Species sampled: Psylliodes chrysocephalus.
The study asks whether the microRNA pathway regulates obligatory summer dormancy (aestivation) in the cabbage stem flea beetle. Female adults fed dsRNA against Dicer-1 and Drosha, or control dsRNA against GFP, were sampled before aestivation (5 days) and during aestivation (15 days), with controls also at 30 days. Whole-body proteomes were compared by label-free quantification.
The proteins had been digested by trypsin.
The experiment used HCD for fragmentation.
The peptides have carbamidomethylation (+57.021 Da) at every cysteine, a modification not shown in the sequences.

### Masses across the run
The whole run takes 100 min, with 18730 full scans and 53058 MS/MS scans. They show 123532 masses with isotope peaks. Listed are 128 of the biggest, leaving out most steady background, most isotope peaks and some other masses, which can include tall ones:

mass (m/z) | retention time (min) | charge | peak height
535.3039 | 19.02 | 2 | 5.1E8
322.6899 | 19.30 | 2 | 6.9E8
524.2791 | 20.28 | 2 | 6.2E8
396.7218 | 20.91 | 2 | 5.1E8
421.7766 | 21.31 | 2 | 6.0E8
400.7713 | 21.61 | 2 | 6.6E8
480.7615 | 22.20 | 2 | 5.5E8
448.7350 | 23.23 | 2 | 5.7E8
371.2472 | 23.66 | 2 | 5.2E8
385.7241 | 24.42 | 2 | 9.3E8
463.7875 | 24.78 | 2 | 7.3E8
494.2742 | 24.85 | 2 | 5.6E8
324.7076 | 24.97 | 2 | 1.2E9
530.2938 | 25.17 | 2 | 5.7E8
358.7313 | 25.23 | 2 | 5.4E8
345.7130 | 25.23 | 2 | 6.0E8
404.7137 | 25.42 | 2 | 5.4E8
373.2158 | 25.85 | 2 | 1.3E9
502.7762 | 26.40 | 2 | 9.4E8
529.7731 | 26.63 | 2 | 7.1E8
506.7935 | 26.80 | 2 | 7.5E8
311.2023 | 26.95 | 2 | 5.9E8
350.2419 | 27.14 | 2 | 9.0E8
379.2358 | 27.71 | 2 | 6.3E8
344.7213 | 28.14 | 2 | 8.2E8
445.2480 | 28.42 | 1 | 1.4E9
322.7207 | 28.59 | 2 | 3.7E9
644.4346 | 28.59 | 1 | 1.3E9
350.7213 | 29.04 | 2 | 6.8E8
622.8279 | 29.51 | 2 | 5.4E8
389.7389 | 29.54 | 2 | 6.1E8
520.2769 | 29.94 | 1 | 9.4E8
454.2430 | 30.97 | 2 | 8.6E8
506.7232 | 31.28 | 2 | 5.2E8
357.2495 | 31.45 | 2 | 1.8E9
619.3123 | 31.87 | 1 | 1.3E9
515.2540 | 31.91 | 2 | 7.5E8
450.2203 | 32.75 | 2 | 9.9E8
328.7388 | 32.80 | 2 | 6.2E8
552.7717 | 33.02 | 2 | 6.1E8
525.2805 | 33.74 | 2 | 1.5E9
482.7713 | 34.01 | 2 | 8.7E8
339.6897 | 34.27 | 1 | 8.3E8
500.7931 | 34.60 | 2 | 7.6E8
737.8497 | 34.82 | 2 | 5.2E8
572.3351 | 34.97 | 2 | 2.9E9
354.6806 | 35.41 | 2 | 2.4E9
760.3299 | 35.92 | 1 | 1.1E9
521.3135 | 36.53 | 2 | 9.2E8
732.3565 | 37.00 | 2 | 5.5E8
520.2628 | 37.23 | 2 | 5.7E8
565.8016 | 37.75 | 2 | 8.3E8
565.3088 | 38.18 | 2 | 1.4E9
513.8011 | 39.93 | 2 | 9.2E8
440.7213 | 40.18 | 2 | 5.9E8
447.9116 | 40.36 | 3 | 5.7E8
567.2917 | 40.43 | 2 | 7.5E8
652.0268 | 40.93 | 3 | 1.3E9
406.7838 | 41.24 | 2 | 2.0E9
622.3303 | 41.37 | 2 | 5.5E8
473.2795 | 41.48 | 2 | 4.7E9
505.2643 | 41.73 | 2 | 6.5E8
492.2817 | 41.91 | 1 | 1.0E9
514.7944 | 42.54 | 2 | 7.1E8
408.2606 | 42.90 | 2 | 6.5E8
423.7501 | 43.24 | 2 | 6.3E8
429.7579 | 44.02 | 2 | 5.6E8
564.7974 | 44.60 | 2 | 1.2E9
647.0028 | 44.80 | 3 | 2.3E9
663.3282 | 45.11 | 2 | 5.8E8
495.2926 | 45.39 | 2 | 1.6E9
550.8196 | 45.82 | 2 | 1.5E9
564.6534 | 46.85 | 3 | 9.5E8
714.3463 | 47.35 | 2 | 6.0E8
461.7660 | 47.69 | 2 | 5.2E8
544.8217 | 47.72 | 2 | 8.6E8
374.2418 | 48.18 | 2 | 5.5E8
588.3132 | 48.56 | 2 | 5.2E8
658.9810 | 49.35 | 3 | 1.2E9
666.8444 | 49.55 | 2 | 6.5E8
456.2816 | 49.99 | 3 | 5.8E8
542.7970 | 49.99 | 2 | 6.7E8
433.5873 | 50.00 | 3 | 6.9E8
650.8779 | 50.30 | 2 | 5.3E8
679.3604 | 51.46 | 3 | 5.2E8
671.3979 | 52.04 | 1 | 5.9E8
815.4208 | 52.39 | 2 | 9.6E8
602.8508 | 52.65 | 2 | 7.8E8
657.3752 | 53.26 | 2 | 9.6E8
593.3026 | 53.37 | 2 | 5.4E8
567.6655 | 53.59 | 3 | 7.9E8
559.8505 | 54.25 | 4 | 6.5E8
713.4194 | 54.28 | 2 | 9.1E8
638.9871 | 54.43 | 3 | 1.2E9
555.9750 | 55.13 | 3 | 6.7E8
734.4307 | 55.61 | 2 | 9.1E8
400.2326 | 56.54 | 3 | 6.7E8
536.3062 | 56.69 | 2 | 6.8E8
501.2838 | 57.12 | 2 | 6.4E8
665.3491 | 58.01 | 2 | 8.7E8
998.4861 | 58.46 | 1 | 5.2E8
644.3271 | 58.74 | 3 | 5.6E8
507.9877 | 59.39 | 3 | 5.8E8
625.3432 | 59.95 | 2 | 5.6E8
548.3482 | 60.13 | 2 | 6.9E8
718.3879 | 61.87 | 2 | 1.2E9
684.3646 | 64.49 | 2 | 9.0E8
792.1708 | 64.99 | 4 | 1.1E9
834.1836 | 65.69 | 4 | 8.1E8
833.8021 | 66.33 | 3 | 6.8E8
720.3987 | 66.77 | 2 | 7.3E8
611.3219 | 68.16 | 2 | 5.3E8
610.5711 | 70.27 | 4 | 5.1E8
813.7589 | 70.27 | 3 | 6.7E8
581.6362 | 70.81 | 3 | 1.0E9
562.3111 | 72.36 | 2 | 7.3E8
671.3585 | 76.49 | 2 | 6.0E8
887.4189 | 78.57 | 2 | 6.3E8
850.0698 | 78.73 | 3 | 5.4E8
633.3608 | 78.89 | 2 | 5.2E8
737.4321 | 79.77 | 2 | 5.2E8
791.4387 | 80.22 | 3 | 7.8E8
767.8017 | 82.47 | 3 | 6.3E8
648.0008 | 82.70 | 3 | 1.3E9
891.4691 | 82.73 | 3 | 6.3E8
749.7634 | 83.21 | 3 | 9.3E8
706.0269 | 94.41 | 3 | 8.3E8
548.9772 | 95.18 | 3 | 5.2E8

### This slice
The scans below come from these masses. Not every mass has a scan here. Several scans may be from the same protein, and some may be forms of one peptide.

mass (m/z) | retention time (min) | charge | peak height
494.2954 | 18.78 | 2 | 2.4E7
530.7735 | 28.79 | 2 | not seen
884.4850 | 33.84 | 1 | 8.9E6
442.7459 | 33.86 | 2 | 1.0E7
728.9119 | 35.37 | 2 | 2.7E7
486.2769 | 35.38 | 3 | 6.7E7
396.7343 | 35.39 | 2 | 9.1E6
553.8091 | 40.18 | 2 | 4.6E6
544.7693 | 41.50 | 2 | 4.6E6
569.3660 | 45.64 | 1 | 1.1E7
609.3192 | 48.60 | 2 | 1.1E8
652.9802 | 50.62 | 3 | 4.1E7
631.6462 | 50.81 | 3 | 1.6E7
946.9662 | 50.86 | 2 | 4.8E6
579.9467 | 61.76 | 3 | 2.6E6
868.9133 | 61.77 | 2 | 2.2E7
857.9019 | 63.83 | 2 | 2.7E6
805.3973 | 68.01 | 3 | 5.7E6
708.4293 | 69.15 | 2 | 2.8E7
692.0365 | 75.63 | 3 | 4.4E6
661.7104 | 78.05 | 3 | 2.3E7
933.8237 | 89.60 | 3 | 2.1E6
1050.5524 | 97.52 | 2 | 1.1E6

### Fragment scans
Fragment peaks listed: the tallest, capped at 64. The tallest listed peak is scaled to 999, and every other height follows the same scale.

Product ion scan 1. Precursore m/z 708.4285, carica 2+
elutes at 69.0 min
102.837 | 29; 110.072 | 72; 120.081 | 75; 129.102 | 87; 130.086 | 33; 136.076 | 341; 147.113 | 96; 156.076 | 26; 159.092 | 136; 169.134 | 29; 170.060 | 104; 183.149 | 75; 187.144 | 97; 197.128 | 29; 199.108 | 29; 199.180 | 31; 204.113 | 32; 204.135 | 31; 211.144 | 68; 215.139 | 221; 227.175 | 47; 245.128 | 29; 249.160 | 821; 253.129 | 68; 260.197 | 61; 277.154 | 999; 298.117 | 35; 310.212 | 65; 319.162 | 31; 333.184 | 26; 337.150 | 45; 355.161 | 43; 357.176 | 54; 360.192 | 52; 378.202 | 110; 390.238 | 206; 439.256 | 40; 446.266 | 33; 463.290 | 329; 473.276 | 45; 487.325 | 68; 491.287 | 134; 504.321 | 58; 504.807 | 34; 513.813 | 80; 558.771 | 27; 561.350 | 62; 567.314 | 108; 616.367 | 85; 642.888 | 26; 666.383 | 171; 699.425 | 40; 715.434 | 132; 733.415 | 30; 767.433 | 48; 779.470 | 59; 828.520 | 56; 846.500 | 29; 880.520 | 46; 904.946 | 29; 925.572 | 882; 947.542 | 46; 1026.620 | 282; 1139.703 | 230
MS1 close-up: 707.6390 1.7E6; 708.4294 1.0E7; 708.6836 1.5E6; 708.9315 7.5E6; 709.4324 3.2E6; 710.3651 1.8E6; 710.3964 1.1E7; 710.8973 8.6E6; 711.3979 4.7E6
Explained peaks: 129.10 (y1-18); 130.09 (y1-17); 136.08 (immonium Y); 147.11 (y1); 183.15 (internal-PI-28); 187.14 (internal-LT-28); 197.13 (internal-LT-18); 199.11 (internal-TP); 211.14 (internal-PI); 215.14 (internal-LT); 249.16 (a2); 260.20 (y2); 277.15 (b2); 310.21 (internal-PIV); 357.18 (internal-VEQ); 360.19 (internal-YLT-18); 378.20 (internal-YLT); 390.24 (b3); 439.26 (internal-PIVE); 463.29 (y8^2); 473.28 (b4-18); 487.33 (y4); 491.29 (b4); 504.81 (y9-18^2); 513.81 (y9^2); 561.35 (y10-18^2); 567.31 (internal-PIVEQ); 616.37 (y5); 642.89 (y11-18^2); 666.38 (internal-PIVEQV); 699.43 (precursor-18^2); 715.43 (y6); 828.52 (y7); 925.57 (y8); 1026.62 (y9); 1139.70 (y10)
Top candidate: LYLTPIVEQVIK
Estimated probability: 0.99
Source protein: Cytochrome b-c1 complex subunit 7 (PSYICH_LOCUS14193, A0A9P0GG24)

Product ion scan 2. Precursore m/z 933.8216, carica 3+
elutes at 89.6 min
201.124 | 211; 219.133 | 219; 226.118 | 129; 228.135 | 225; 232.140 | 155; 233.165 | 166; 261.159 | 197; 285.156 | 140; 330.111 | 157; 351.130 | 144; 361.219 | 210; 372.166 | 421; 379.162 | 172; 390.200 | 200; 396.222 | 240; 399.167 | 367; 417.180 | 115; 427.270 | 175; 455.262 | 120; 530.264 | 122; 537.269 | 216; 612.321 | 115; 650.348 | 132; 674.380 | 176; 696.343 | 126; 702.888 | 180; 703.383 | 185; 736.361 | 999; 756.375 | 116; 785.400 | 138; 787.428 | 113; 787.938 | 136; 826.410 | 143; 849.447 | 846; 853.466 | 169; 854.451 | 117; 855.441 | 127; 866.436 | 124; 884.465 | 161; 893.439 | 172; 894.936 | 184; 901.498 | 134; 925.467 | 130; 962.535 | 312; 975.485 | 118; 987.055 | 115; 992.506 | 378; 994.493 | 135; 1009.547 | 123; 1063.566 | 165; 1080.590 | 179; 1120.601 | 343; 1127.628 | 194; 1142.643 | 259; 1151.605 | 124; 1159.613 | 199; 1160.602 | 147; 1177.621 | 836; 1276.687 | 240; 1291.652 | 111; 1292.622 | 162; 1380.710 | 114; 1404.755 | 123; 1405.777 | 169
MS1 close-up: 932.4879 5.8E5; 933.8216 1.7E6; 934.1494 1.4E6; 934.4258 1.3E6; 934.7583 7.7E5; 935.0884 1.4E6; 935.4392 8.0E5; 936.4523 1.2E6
Explained peaks: 201.12 (internal-SL); 228.14 (internal-IN); 233.17 (a2); 261.16 (b2); 361.22 (y3); 390.20 (b3); 417.18 (internal-PTMS); 530.26 (internal-PTMSL); 537.27 (b4); 650.35 (b5); 736.36 (y6); 849.45 (y7); 893.44 (b7); 962.54 (y8); 975.49 (b8-17); 992.51 (b8); 1063.57 (y9); 1120.60 (y10); 1159.61 (y11-18); 1160.60 (y11-17); 1177.62 (y11); 1276.69 (y12)
Top candidate: IFEFINEVPTMSLVGGTILPYDSVR picked at isotope +2
Estimated probability: 0.99
Source protein: Mitochondrial potassium channel ATP-binding subunit (PSYICH_LOCUS4098, A0A9P0GAV1)

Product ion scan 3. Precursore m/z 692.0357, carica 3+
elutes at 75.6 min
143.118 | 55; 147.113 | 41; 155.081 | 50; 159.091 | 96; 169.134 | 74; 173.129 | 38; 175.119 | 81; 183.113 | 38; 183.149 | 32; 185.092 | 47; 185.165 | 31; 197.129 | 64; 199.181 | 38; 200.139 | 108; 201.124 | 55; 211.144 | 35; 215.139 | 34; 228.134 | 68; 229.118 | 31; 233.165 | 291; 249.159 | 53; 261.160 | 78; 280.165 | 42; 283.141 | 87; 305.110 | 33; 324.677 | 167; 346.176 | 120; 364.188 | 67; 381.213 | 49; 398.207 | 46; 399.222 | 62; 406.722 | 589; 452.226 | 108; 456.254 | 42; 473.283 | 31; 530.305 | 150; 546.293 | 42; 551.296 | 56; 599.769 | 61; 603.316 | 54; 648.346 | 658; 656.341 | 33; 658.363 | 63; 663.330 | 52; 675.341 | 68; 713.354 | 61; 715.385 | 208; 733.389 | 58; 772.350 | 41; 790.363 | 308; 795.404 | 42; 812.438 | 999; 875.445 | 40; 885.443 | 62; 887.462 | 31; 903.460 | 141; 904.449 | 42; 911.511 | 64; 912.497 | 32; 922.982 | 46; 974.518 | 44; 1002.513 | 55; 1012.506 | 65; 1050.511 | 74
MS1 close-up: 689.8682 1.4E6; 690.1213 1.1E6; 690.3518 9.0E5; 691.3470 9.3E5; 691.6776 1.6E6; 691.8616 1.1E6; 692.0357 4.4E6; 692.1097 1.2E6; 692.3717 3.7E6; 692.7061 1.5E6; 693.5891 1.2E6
Explained peaks: 155.08 (internal-PG); 169.13 (internal-VP-28); 173.13 (internal-SL-28); 175.12 (y1); 183.11 (internal-SL-18); 183.15 (internal-IP-28); 185.09 (internal-PS); 197.13 (internal-VP); 201.12 (internal-SL); 211.14 (internal-IP); 215.14 (internal-LT); 228.13 (internal-AGV); 229.12 (internal-DI); 233.17 (a2); 261.16 (b2); 283.14 (internal-PGQ); 398.21 (y9-17^2); 399.22 (internal-PSLT); 406.72 (y9^2); 456.25 (y10^2); 473.28 (y5); 530.31 (y6); 546.29 (internal-PSLTF); 658.36 (y7); 715.39 (y8); 795.40 (y9-17); 812.44 (y9); 911.51 (y10); 1050.51 (b9)
Top candidate: FIPSLTFEDIVPGQGAAGVR
Estimated probability: 0.90
Source protein: L-2-hydroxyglutarate dehydrogenase, mitochondrial (PSYICH_LOCUS177, A0A9P0C852)

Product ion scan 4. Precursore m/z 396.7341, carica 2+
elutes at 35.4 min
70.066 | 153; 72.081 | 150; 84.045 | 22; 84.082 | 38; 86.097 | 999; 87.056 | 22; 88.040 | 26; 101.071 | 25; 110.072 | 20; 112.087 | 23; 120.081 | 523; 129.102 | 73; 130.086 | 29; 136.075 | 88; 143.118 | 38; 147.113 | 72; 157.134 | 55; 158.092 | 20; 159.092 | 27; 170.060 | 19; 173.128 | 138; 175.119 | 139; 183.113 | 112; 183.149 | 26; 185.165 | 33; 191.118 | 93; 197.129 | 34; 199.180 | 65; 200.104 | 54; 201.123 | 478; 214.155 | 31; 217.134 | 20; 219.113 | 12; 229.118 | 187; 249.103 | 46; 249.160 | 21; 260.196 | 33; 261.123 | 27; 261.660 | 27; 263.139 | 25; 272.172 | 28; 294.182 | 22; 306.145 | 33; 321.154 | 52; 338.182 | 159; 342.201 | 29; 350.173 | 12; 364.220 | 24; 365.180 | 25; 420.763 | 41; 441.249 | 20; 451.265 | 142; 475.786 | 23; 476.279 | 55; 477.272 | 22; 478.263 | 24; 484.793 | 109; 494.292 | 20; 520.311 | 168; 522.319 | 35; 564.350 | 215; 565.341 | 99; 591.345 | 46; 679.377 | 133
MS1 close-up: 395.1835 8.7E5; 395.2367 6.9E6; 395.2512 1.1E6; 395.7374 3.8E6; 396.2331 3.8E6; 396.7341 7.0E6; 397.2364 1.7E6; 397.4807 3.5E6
Explained peaks: -
Top candidate: no confident match

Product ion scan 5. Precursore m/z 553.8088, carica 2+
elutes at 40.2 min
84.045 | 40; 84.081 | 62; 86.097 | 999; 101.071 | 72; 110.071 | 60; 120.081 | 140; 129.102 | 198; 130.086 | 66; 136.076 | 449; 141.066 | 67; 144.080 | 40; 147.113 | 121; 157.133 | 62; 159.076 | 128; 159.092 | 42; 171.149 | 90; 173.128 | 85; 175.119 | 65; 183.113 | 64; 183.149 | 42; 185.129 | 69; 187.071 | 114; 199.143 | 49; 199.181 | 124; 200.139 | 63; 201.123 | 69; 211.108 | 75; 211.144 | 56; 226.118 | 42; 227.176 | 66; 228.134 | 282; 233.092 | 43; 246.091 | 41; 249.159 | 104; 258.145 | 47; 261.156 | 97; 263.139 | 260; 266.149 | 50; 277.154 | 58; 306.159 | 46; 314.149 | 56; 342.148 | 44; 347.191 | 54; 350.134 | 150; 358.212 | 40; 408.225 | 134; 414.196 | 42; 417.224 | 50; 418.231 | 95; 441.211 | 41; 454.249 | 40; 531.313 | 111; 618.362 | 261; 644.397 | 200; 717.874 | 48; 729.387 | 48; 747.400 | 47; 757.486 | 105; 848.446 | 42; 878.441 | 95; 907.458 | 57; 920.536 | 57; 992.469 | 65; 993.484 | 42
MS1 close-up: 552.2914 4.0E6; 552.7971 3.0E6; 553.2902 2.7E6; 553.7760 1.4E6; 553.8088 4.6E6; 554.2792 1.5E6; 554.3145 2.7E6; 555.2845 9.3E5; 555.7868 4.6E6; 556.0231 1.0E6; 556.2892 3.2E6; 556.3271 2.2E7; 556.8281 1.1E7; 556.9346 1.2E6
Explained peaks: 84.05 (immonium E-18); 84.08 (immonium K-17); 86.10 (immonium L/I); 129.10 (y1-18); 130.09 (y1-17); 136.08 (immonium Y); 147.11 (y1); 157.13 (internal-LA-28); 159.08 (a2); 185.13 (internal-LA); 187.07 (b2); 199.18 (internal-LI-28); 227.18 (internal-LI); 249.16 (internal-YL-28); 258.15 (y2-18); 277.15 (internal-YL); 347.19 (y3); 350.13 (b3); 418.23 (y4); 531.31 (y5); 644.40 (y6); 757.49 (y7); 920.54 (y8)
Top candidate: GEYLILAAEK
Estimated probability: 0.99
Source protein: L-2-hydroxyglutarate dehydrogenase, mitochondrial (PSYICH_LOCUS177, A0A9P0C852)

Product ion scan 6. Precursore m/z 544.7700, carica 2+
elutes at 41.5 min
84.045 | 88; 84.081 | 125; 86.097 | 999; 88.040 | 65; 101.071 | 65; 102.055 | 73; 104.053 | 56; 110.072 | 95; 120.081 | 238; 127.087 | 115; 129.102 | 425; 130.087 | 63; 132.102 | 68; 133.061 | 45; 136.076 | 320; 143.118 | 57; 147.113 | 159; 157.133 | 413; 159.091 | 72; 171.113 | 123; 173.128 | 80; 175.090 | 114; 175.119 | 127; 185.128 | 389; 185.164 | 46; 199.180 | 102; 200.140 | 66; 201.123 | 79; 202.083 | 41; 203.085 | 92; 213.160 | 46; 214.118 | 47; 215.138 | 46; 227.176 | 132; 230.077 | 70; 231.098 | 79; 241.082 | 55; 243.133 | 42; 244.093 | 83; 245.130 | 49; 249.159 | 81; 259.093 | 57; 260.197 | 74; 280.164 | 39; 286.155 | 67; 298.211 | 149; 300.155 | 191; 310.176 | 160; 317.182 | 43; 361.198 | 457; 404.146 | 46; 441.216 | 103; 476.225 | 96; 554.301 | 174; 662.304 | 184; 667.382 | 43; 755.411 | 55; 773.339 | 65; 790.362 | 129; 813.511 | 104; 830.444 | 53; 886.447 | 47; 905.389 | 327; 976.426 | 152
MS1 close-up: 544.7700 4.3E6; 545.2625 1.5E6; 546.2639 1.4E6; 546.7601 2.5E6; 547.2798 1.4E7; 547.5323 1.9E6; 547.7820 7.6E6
Explained peaks: 84.05 (immonium E-18); 84.08 (immonium K-17); 86.10 (immonium L/I); 102.06 (a1); 104.05 (immonium M); 129.10 (y1-18); 130.09 (y1-17); 136.08 (immonium Y); 147.11 (y1); 231.10 (a2); 241.08 (b2-18); 259.09 (b2); 310.18 (y2); 404.15 (b3-18); 441.22 (y3); 554.30 (y4); 667.38 (y5); 830.44 (y6)
Top candidate: EEYILMYK
Estimated probability: 0.99
Source protein: Nudix hydrolase domain-containing protein (PSYICH_LOCUS1522, A0A9P0G7D2)

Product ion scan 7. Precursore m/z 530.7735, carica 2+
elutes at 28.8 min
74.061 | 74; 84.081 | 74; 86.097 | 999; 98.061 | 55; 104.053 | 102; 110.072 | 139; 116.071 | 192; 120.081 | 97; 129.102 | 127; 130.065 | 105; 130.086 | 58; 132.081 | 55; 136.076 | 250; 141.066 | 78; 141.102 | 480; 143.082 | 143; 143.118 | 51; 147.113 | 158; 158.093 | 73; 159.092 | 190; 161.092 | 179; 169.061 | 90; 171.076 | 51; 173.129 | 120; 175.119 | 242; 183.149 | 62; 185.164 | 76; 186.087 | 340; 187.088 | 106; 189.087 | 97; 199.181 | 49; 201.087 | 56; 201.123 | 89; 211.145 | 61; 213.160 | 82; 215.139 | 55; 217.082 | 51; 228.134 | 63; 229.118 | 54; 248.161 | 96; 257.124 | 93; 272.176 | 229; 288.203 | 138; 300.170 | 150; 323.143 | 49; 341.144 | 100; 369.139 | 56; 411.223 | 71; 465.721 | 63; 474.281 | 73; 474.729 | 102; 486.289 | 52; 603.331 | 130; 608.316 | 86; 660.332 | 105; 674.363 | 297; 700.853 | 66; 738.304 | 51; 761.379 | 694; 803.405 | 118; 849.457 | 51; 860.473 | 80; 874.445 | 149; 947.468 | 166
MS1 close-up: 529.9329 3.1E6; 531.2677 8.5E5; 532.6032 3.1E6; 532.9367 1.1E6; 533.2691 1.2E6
Explained peaks: 74.06 (immonium T); 86.10 (immonium L/I); 158.09 (y1-17); 159.09 (immonium W); 175.12 (y1); 272.18 (a2); 288.20 (y2); 300.17 (b2); 465.72 (y7-17^2); 660.33 (y5); 761.38 (y6); 947.47 (y7)
Top candidate: IWTENELR
Estimated probability: 0.85
Lower-ranked matches: anything else (0.15)
Source protein: Nudix hydrolase domain-containing protein (PSYICH_LOCUS1522, A0A9P0G7D2)

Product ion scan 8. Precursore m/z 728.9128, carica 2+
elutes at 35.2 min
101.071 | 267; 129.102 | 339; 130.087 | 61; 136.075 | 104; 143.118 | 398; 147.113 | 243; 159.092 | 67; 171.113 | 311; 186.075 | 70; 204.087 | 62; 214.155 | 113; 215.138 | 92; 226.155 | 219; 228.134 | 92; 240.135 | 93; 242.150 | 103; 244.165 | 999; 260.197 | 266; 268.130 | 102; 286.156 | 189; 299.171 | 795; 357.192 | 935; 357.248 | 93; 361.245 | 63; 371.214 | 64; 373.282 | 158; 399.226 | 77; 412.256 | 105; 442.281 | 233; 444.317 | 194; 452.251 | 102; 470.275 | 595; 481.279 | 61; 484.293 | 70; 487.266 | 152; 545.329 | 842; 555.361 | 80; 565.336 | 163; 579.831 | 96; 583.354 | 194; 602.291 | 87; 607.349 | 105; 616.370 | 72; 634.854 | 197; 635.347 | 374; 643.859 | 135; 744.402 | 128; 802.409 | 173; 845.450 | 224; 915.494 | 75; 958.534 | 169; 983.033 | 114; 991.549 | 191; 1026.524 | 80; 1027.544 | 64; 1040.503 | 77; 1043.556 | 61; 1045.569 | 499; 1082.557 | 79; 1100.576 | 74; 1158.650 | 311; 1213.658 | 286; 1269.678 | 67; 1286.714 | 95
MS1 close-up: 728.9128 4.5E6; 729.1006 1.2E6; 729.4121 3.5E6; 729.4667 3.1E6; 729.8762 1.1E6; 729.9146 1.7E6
Explained peaks: 101.07 (immonium Q); 129.10 (y1-18); 130.09 (y1-17); 136.08 (immonium Y); 143.12 (a2); 147.11 (y1); 171.11 (b2); 214.16 (internal-QL-28); 215.14 (internal-LT); 226.16 (y2-18); 228.13 (internal-VQ); 242.15 (internal-QL); 244.17 (y2); 299.17 (b3); 357.25 (y3); 412.26 (b4); 481.28 (b5-18); 579.83 (y10^2); 607.35 (y5); 634.85 (y11-18^2); 635.35 (y11-17^2); 643.86 (y11^2); 744.40 (y6); 845.45 (y7); 958.53 (y8); 1045.57 (y9); 1082.56 (b10-18); 1100.58 (b10); 1158.65 (y10); 1213.66 (b11); 1269.68 (y11-17); 1286.71 (y11)
Top candidate: AVQLSLTHSYLPK
Estimated probability: 0.99
Source protein: Cytochrome b-c1 complex subunit 7 (PSYICH_LOCUS14193, A0A9P0GG24)

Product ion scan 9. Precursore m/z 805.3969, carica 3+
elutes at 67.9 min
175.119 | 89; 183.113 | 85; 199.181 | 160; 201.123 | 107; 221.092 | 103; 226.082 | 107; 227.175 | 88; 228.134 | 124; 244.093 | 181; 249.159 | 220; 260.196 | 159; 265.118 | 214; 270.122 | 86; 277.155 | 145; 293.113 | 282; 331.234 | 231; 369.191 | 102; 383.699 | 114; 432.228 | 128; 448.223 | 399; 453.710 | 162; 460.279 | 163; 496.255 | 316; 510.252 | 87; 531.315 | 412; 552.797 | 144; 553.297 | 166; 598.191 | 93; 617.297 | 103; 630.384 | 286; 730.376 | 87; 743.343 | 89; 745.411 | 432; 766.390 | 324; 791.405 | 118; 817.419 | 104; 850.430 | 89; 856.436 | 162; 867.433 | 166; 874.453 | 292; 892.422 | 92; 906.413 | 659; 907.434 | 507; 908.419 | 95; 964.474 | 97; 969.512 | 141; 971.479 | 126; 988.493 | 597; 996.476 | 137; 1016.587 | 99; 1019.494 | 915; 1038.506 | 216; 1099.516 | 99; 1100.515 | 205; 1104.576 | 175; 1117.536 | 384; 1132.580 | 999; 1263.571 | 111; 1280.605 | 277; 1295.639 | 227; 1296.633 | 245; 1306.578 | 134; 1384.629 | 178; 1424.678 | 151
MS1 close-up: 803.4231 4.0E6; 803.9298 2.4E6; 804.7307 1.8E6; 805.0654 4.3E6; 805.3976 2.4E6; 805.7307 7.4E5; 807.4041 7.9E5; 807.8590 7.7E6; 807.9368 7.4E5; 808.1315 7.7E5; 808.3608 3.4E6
Explained peaks: 199.18 (internal-IL-28); 221.09 (b2); 226.08 (internal-EN-18); 227.18 (internal-IL); 244.09 (internal-EN); 249.16 (internal-LY-28); 260.20 (y2); 265.12 (internal-YE-28); 277.16 (internal-LY); 293.11 (internal-YE); 331.23 (y3); 453.71 (b7^2); 460.28 (y4); 510.25 (b8^2); 531.32 (y5); 630.38 (y6); 745.41 (y7); 856.44 (y8-18); 874.45 (y8); 906.41 (b7); 988.49 (y9); 1019.49 (b8); 1100.52 (y10-17); 1117.54 (y10); 1132.58 (b9); 1263.57 (y11-17); 1280.61 (y11); 1295.64 (b10); 1296.63 (b10 isotope); 1424.68 (b11)
Top candidate: YGLWRDDILYENEDVAEALK picked at isotope +2
Estimated probability: 0.99
Source protein: Cytochrome b-c1 complex subunit 7 (PSYICH_LOCUS14193, A0A9P0GG24)

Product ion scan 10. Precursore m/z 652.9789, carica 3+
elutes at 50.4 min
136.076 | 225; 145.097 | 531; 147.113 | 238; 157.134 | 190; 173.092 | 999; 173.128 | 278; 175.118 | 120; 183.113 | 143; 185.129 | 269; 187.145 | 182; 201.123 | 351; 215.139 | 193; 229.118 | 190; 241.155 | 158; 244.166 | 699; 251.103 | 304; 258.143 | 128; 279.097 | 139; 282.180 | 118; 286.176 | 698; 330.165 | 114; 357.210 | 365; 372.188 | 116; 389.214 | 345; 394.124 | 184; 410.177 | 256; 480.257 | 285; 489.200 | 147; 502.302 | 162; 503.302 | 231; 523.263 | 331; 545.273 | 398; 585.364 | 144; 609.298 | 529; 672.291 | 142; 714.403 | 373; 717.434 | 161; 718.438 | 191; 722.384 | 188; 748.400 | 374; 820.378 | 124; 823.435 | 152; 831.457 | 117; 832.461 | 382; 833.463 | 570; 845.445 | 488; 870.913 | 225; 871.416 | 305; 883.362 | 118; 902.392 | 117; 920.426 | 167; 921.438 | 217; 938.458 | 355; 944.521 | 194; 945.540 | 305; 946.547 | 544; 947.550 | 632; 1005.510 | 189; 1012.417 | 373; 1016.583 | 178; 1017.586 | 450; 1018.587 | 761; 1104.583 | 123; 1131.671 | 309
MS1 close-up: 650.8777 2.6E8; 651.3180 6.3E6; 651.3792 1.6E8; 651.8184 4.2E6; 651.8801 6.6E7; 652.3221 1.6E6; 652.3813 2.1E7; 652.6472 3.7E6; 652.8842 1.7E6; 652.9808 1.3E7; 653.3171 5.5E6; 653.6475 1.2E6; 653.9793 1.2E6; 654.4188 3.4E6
Explained peaks: 175.12 (y1); 410.18 (b7^2); 480.26 (y4); 609.30 (y5); 672.29 (b6); 722.38 (y6); 820.38 (y14-18^2); 823.44 (y7); 902.39 (b8-18); 920.43 (b8); 921.44 (y8-17); 938.46 (y8)
Top candidate: NKGDQEFTVDTLEASFR
Estimated probability: 0.90
Source protein: Translocon-associated protein subunit alpha (PSYICH_LOCUS10644, A0A9P0GBL5)

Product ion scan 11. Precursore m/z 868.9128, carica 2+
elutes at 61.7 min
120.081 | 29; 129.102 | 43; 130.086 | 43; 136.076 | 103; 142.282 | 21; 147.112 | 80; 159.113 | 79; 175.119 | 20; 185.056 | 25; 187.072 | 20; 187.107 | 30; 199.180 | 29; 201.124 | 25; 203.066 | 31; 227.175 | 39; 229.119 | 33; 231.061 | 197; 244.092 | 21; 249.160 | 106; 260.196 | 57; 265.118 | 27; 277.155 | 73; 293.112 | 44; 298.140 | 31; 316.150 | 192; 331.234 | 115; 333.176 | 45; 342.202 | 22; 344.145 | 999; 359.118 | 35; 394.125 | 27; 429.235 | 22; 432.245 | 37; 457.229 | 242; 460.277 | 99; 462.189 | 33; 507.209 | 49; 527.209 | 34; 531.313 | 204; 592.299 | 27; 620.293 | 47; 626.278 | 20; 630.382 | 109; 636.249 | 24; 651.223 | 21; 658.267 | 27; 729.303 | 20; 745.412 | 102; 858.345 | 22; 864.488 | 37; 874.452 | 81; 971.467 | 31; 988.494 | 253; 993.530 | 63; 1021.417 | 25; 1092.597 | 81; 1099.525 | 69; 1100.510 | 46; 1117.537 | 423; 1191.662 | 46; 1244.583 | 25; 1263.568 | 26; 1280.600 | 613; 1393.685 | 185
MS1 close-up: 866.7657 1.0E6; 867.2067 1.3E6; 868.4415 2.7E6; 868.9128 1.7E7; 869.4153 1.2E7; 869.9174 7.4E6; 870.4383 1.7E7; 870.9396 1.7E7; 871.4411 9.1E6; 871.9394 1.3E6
Explained peaks: 129.10 (y1-18); 130.09 (y1-17); 136.08 (immonium Y); 147.11 (y1); 199.18 (internal-IL-28); 201.12 (internal-DI-28); 203.07 (a2); 227.18 (internal-IL); 229.12 (internal-DI); 231.06 (b2); 244.09 (internal-EN); 249.16 (internal-LY-28); 260.20 (y2); 265.12 (internal-YE-28); 277.16 (internal-LY); 293.11 (internal-YE); 316.15 (a3); 331.23 (y3); 342.20 (internal-DIL); 344.15 (b3); 359.12 (internal-NED); 429.24 (a4); 457.23 (b4); 460.28 (y4); 531.31 (y5); 592.30 (a5); 620.29 (b5); 630.38 (y6); 745.41 (y7); 874.45 (y8); 971.47 (y9-17); 988.49 (y9); 1099.53 (y10-18); 1100.51 (y10-17); 1117.54 (y10); 1263.57 (y11-17); 1280.60 (y11); 1393.69 (y12)
Top candidate: DDILYENEDVAEALK
Estimated probability: 0.99
Source protein: Cytochrome b-c1 complex subunit 7 (PSYICH_LOCUS14193, A0A9P0GG24)

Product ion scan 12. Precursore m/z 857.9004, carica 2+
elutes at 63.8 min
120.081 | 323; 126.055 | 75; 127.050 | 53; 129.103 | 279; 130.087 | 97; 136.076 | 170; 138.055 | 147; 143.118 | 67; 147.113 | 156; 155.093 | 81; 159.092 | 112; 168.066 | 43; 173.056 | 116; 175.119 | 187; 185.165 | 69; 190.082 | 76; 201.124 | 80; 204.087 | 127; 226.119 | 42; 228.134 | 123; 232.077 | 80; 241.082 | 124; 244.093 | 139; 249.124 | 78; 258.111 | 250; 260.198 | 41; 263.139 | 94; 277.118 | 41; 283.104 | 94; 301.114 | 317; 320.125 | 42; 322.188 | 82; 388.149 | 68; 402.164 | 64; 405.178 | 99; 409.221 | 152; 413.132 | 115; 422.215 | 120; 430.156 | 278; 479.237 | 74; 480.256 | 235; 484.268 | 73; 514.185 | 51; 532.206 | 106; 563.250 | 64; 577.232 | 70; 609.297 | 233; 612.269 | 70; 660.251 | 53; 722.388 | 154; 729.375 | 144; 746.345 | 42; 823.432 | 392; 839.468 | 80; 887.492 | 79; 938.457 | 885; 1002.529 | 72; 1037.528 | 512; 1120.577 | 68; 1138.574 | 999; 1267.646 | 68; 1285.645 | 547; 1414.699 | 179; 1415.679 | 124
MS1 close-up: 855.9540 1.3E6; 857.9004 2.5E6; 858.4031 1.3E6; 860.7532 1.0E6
Relative to scan 10, this peptide measures about 242.13 Da lighter. Shared peaks include scan 10's y1, y4, y5, y6, y7 and y8. Moved by the same mass: scan 10's b6 to 430.16 (b4 here).
Explained peaks: 120.08 (immonium F); 173.06 (b2); 175.12 (y1); 201.12 (internal-TV); 244.09 (internal-DQ); 249.12 (internal-FT); 277.12 (internal-EF); 283.10 (b3-18); 301.11 (b3); 322.19 (y2); 402.16 (a4); 405.18 (internal-QEF); 409.22 (y3); 413.13 (b4-17); 430.16 (b4); 480.26 (y4); 577.23 (b5); 609.30 (y5); 722.39 (y6); 823.43 (y7); 938.46 (y8); 1037.53 (y9); 1120.58 (y10-18); 1138.57 (y10); 1267.65 (y11-18); 1285.65 (y11); 1414.70 (y12)
Top candidate: GDQEFTVDTLEASFR
Estimated probability: 0.99
Source protein: Translocon-associated protein subunit alpha (PSYICH_LOCUS10644, A0A9P0GBL5)

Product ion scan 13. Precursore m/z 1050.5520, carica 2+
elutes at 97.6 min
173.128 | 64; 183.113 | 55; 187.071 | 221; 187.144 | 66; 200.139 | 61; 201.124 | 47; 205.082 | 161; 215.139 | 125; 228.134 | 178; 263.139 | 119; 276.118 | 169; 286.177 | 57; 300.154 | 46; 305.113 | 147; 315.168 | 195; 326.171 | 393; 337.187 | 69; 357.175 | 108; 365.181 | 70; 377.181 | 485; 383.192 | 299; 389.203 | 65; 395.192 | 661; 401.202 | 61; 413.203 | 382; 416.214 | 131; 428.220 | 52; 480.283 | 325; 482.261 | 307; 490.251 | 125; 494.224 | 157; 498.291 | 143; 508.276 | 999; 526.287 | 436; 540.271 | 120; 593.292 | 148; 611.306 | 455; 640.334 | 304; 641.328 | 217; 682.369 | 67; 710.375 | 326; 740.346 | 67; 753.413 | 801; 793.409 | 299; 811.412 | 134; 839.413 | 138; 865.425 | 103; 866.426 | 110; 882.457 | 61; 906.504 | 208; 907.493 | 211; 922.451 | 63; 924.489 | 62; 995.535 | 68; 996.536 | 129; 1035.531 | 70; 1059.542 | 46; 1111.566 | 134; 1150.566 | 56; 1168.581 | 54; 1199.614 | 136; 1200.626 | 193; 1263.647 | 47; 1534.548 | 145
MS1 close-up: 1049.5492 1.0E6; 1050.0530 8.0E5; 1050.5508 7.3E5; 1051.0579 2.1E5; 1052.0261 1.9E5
Explained peaks: 187.07 (y2-18); 205.08 (y2); 276.12 (y3); 286.18 (internal-TIA); 300.15 (internal-IAD); 315.17 (internal-SIN); 326.17 (b3-17); 357.18 (internal-NIE); 383.19 (internal-EPGV); 389.20 (y4); 401.20 (internal-TIAD); 413.20 (b4-17); 416.21 (internal-TSIN); 482.26 (internal-PGVEV); 490.25 (y5); 526.29 (b5-17); 611.31 (internal-PGVEVE); 640.33 (b6-17); 753.41 (b7-17); 882.46 (b8-17); 996.54 (b9); 1199.61 (y12); 1200.63 (y12 isotope); 1263.65 (b12-18)
Top candidate: QITSINIEPGVEVEVTIADA picked at isotope +2
Estimated probability: 0.90
Source protein: Small ribosomal subunit protein uS10 (PSYICH_LOCUS15737, A0A9P0GJI8)

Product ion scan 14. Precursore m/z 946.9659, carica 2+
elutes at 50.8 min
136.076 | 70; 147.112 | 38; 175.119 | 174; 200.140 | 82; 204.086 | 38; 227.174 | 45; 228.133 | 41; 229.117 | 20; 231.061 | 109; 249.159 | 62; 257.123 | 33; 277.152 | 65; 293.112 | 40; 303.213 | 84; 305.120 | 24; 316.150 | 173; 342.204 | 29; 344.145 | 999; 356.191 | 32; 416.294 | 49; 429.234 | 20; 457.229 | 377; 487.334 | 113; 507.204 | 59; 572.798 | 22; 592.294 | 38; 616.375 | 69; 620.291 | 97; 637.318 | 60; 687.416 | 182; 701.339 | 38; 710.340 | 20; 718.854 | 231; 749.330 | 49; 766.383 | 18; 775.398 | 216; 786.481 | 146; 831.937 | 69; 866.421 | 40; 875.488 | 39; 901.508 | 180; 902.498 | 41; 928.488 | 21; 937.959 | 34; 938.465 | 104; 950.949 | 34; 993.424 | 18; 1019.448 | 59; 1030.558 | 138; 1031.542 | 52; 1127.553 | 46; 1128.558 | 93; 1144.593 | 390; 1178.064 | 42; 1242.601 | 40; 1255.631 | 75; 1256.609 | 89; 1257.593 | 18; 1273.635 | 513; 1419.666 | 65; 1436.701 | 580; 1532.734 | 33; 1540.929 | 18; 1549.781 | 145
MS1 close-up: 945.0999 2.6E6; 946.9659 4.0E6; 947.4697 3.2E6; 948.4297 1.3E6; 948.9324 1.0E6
Compared with scan 11, this peptide measures about 156.11 Da heavier. The peaks in common include that scan's b2, b3, b4 and b5. Shifted by that mass: that scan's y1 to 303.21 (y2 here), y2 to 416.29 (y3 here), y3 to 487.33 (y4 here), y4 to 616.38 (y5 here), y5 to 687.42 (y6 here).
Explained peaks: 136.08 (immonium Y); 175.12 (y1); 227.17 (internal-IL); 229.12 (internal-DI); 231.06 (b2); 249.16 (internal-LY-28); 277.15 (internal-LY); 293.11 (internal-YE); 303.21 (y2); 316.15 (a3); 342.20 (internal-DIL); 344.15 (b3); 416.29 (y3); 429.23 (a4); 457.23 (b4); 487.33 (y4); 572.80 (y10^2); 592.29 (a5); 616.38 (y5); 620.29 (b5); 637.32 (y11^2); 687.42 (y6); 710.34 (y12-17^2); 718.85 (y12^2); 749.33 (b6); 766.38 (y13-18^2); 775.40 (y13^2); 786.48 (y7); 831.94 (y14^2); 901.51 (y8); 937.96 (precursor-18^2); 1030.56 (y9); 1144.59 (y10); 1255.63 (y11-18); 1256.61 (y11-17); 1273.64 (y11); 1419.67 (y12-17); 1436.70 (y12); 1549.78 (y13)
Top candidate: DDILYENEDVAEALKR
Estimated probability: 0.99
Source protein: Cytochrome b-c1 complex subunit 7 (PSYICH_LOCUS14193, A0A9P0GG24)

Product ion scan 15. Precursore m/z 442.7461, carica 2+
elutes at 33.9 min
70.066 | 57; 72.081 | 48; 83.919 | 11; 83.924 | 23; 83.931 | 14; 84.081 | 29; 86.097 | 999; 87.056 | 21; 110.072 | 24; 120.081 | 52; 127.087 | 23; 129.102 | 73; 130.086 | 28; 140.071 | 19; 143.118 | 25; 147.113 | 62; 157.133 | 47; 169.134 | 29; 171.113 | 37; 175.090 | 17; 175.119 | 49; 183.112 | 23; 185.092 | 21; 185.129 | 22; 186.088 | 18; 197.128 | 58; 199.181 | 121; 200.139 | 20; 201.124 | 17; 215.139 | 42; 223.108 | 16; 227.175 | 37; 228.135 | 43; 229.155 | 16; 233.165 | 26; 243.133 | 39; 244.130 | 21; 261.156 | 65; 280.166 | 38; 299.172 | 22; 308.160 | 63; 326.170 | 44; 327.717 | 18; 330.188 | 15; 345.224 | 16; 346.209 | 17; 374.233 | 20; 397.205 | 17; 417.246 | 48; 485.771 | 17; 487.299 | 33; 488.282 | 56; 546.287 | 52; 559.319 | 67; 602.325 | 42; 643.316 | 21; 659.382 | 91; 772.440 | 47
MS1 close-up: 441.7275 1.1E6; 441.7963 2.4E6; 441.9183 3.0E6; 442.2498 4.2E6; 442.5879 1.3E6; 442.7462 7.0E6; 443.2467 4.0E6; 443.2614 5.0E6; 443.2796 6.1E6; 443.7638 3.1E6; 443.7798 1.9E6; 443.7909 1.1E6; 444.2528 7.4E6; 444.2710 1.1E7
Explained peaks: 84.08 (immonium K-17); 86.10 (immonium L/I); 87.06 (immonium N); 129.10 (y1-18); 130.09 (y1-17); 147.11 (y1); 157.13 (internal-LA-28); 185.09 (a2); 185.13 (internal-LA); 186.09 (internal-AN); 197.13 (internal-TL-18); 200.14 (internal-NL-28); 215.14 (internal-TL); 228.14 (internal-NL); 244.13 (y2-17); 261.16 (y2); 280.17 (y5^2); 299.17 (internal-LAN); 308.16 (b3-18); 326.17 (b3); 374.23 (y3); 397.21 (b4); 488.28 (y4); 559.32 (y5)
Top candidate: [Gln->pyro-Glu]-QTLANLNK
Estimated probability: 0.99
Source protein: Translocon-associated protein subunit alpha (PSYICH_LOCUS10644, A0A9P0GBL5)

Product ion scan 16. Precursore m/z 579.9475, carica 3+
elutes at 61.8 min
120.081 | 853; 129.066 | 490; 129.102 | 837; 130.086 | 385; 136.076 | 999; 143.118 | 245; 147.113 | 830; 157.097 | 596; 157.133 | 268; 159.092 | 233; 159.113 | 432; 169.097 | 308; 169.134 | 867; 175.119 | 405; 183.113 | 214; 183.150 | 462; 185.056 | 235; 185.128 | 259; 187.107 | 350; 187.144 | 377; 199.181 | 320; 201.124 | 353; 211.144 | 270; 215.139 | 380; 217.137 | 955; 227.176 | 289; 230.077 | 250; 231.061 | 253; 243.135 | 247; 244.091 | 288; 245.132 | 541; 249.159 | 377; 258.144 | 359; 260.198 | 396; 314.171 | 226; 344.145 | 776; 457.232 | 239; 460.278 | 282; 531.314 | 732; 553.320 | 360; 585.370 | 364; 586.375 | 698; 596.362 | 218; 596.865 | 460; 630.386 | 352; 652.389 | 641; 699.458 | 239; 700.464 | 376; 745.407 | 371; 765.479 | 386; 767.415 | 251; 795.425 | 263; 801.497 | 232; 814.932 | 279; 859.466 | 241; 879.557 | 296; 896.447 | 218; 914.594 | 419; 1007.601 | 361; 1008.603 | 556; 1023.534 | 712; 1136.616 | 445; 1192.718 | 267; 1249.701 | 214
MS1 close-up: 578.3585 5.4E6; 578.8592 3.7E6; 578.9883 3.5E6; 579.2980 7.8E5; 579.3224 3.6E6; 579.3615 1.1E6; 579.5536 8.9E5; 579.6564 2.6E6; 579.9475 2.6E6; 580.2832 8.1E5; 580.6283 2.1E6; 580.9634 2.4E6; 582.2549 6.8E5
Explained peaks: 129.10 (y1-18); 130.09 (y1-17); 136.08 (immonium Y); 147.11 (y1); 231.06 (b2); 260.20 (y2); 314.17 (internal-EAL); 344.15 (b3); 457.23 (b4); 460.28 (y4); 531.31 (y5); 630.39 (y6); 745.41 (y7)
Top candidate: DDILYENEDVAEALK picked at isotope +1
Estimated probability: 0.99
Source protein: Cytochrome b-c1 complex subunit 7 (PSYICH_LOCUS14193, A0A9P0GG24)

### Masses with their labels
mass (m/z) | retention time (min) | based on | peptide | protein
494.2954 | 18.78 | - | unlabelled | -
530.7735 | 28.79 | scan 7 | IWTENELR | Nudix hydrolase domain-containing protein (A0A9P0G7D2)
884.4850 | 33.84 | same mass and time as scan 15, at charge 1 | [Gln->pyro-Glu]-QTLANLNK | Translocon-associated protein subunit alpha (A0A9P0GBL5)
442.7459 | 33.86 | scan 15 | [Gln->pyro-Glu]-QTLANLNK | Translocon-associated protein subunit alpha (A0A9P0GBL5)
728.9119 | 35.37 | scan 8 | AVQLSLTHSYLPK | Cytochrome b-c1 complex subunit 7 (A0A9P0GG24)
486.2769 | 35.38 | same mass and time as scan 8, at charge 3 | AVQLSLTHSYLPK | Cytochrome b-c1 complex subunit 7 (A0A9P0GG24)
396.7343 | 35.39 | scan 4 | unlabelled | -
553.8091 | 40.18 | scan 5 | GEYLILAAEK | L-2-hydroxyglutarate dehydrogenase, mitochondrial (A0A9P0C852)
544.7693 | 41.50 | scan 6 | EEYILMYK | Nudix hydrolase domain-containing protein (A0A9P0G7D2)
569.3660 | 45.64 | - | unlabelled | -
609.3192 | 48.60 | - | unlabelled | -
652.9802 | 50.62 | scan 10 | NKGDQEFTVDTLEASFR | Translocon-associated protein subunit alpha (A0A9P0GBL5)
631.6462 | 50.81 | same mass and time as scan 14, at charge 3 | DDILYENEDVAEALKR | Cytochrome b-c1 complex subunit 7 (A0A9P0GG24)
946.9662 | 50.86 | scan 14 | DDILYENEDVAEALKR | Cytochrome b-c1 complex subunit 7 (A0A9P0GG24)
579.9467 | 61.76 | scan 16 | DDILYENEDVAEALK picked at isotope +1 | Cytochrome b-c1 complex subunit 7 (A0A9P0GG24)
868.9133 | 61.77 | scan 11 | DDILYENEDVAEALK | Cytochrome b-c1 complex subunit 7 (A0A9P0GG24)
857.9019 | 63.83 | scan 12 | GDQEFTVDTLEASFR | Translocon-associated protein subunit alpha (A0A9P0GBL5)
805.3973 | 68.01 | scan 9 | YGLWRDDILYENEDVAEALK picked at isotope +2 | Cytochrome b-c1 complex subunit 7 (A0A9P0GG24)
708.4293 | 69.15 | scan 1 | LYLTPIVEQVIK | Cytochrome b-c1 complex subunit 7 (A0A9P0GG24)
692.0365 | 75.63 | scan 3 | FIPSLTFEDIVPGQGAAGVR | L-2-hydroxyglutarate dehydrogenase, mitochondrial (A0A9P0C852)
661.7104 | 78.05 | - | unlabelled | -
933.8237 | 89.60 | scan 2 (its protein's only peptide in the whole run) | IFEFINEVPTMSLVGGTILPYDSVR picked at isotope +2 | Mitochondrial potassium channel ATP-binding subunit (A0A9P0GAV1) (rests on one peptide)
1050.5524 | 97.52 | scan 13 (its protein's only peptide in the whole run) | QITSINIEPGVEVEVTIADA picked at isotope +2 | Small ribosomal subunit protein uS10 (A0A9P0GJI8) (rests on one peptide)

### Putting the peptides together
- Scans 1, 8, 9, 11, 14 and 16: 5 peptides of Cytochrome b-c1 complex subunit 7 (PSYICH_LOCUS14193, A0A9P0GG24). These scans cover residues 28-48, 64-76 and 87-98 of its 110 residues.
- Scans 3 and 5: 2 peptides of L-2-hydroxyglutarate dehydrogenase, mitochondrial (PSYICH_LOCUS177, A0A9P0C852). These scans cover residues 262-271 and 367-386 of its 460 residues.
- Scans 6 and 7: 2 peptides of Nudix hydrolase domain-containing protein (PSYICH_LOCUS1522, A0A9P0G7D2). These scans cover residues 45-52 and 81-88 of its 277 residues.
- Scans 10, 12 and 15: 3 peptides of Translocon-associated protein subunit alpha (PSYICH_LOCUS10644, A0A9P0GBL5). These scans cover residues 98-114 and 258-265 of its 291 residues.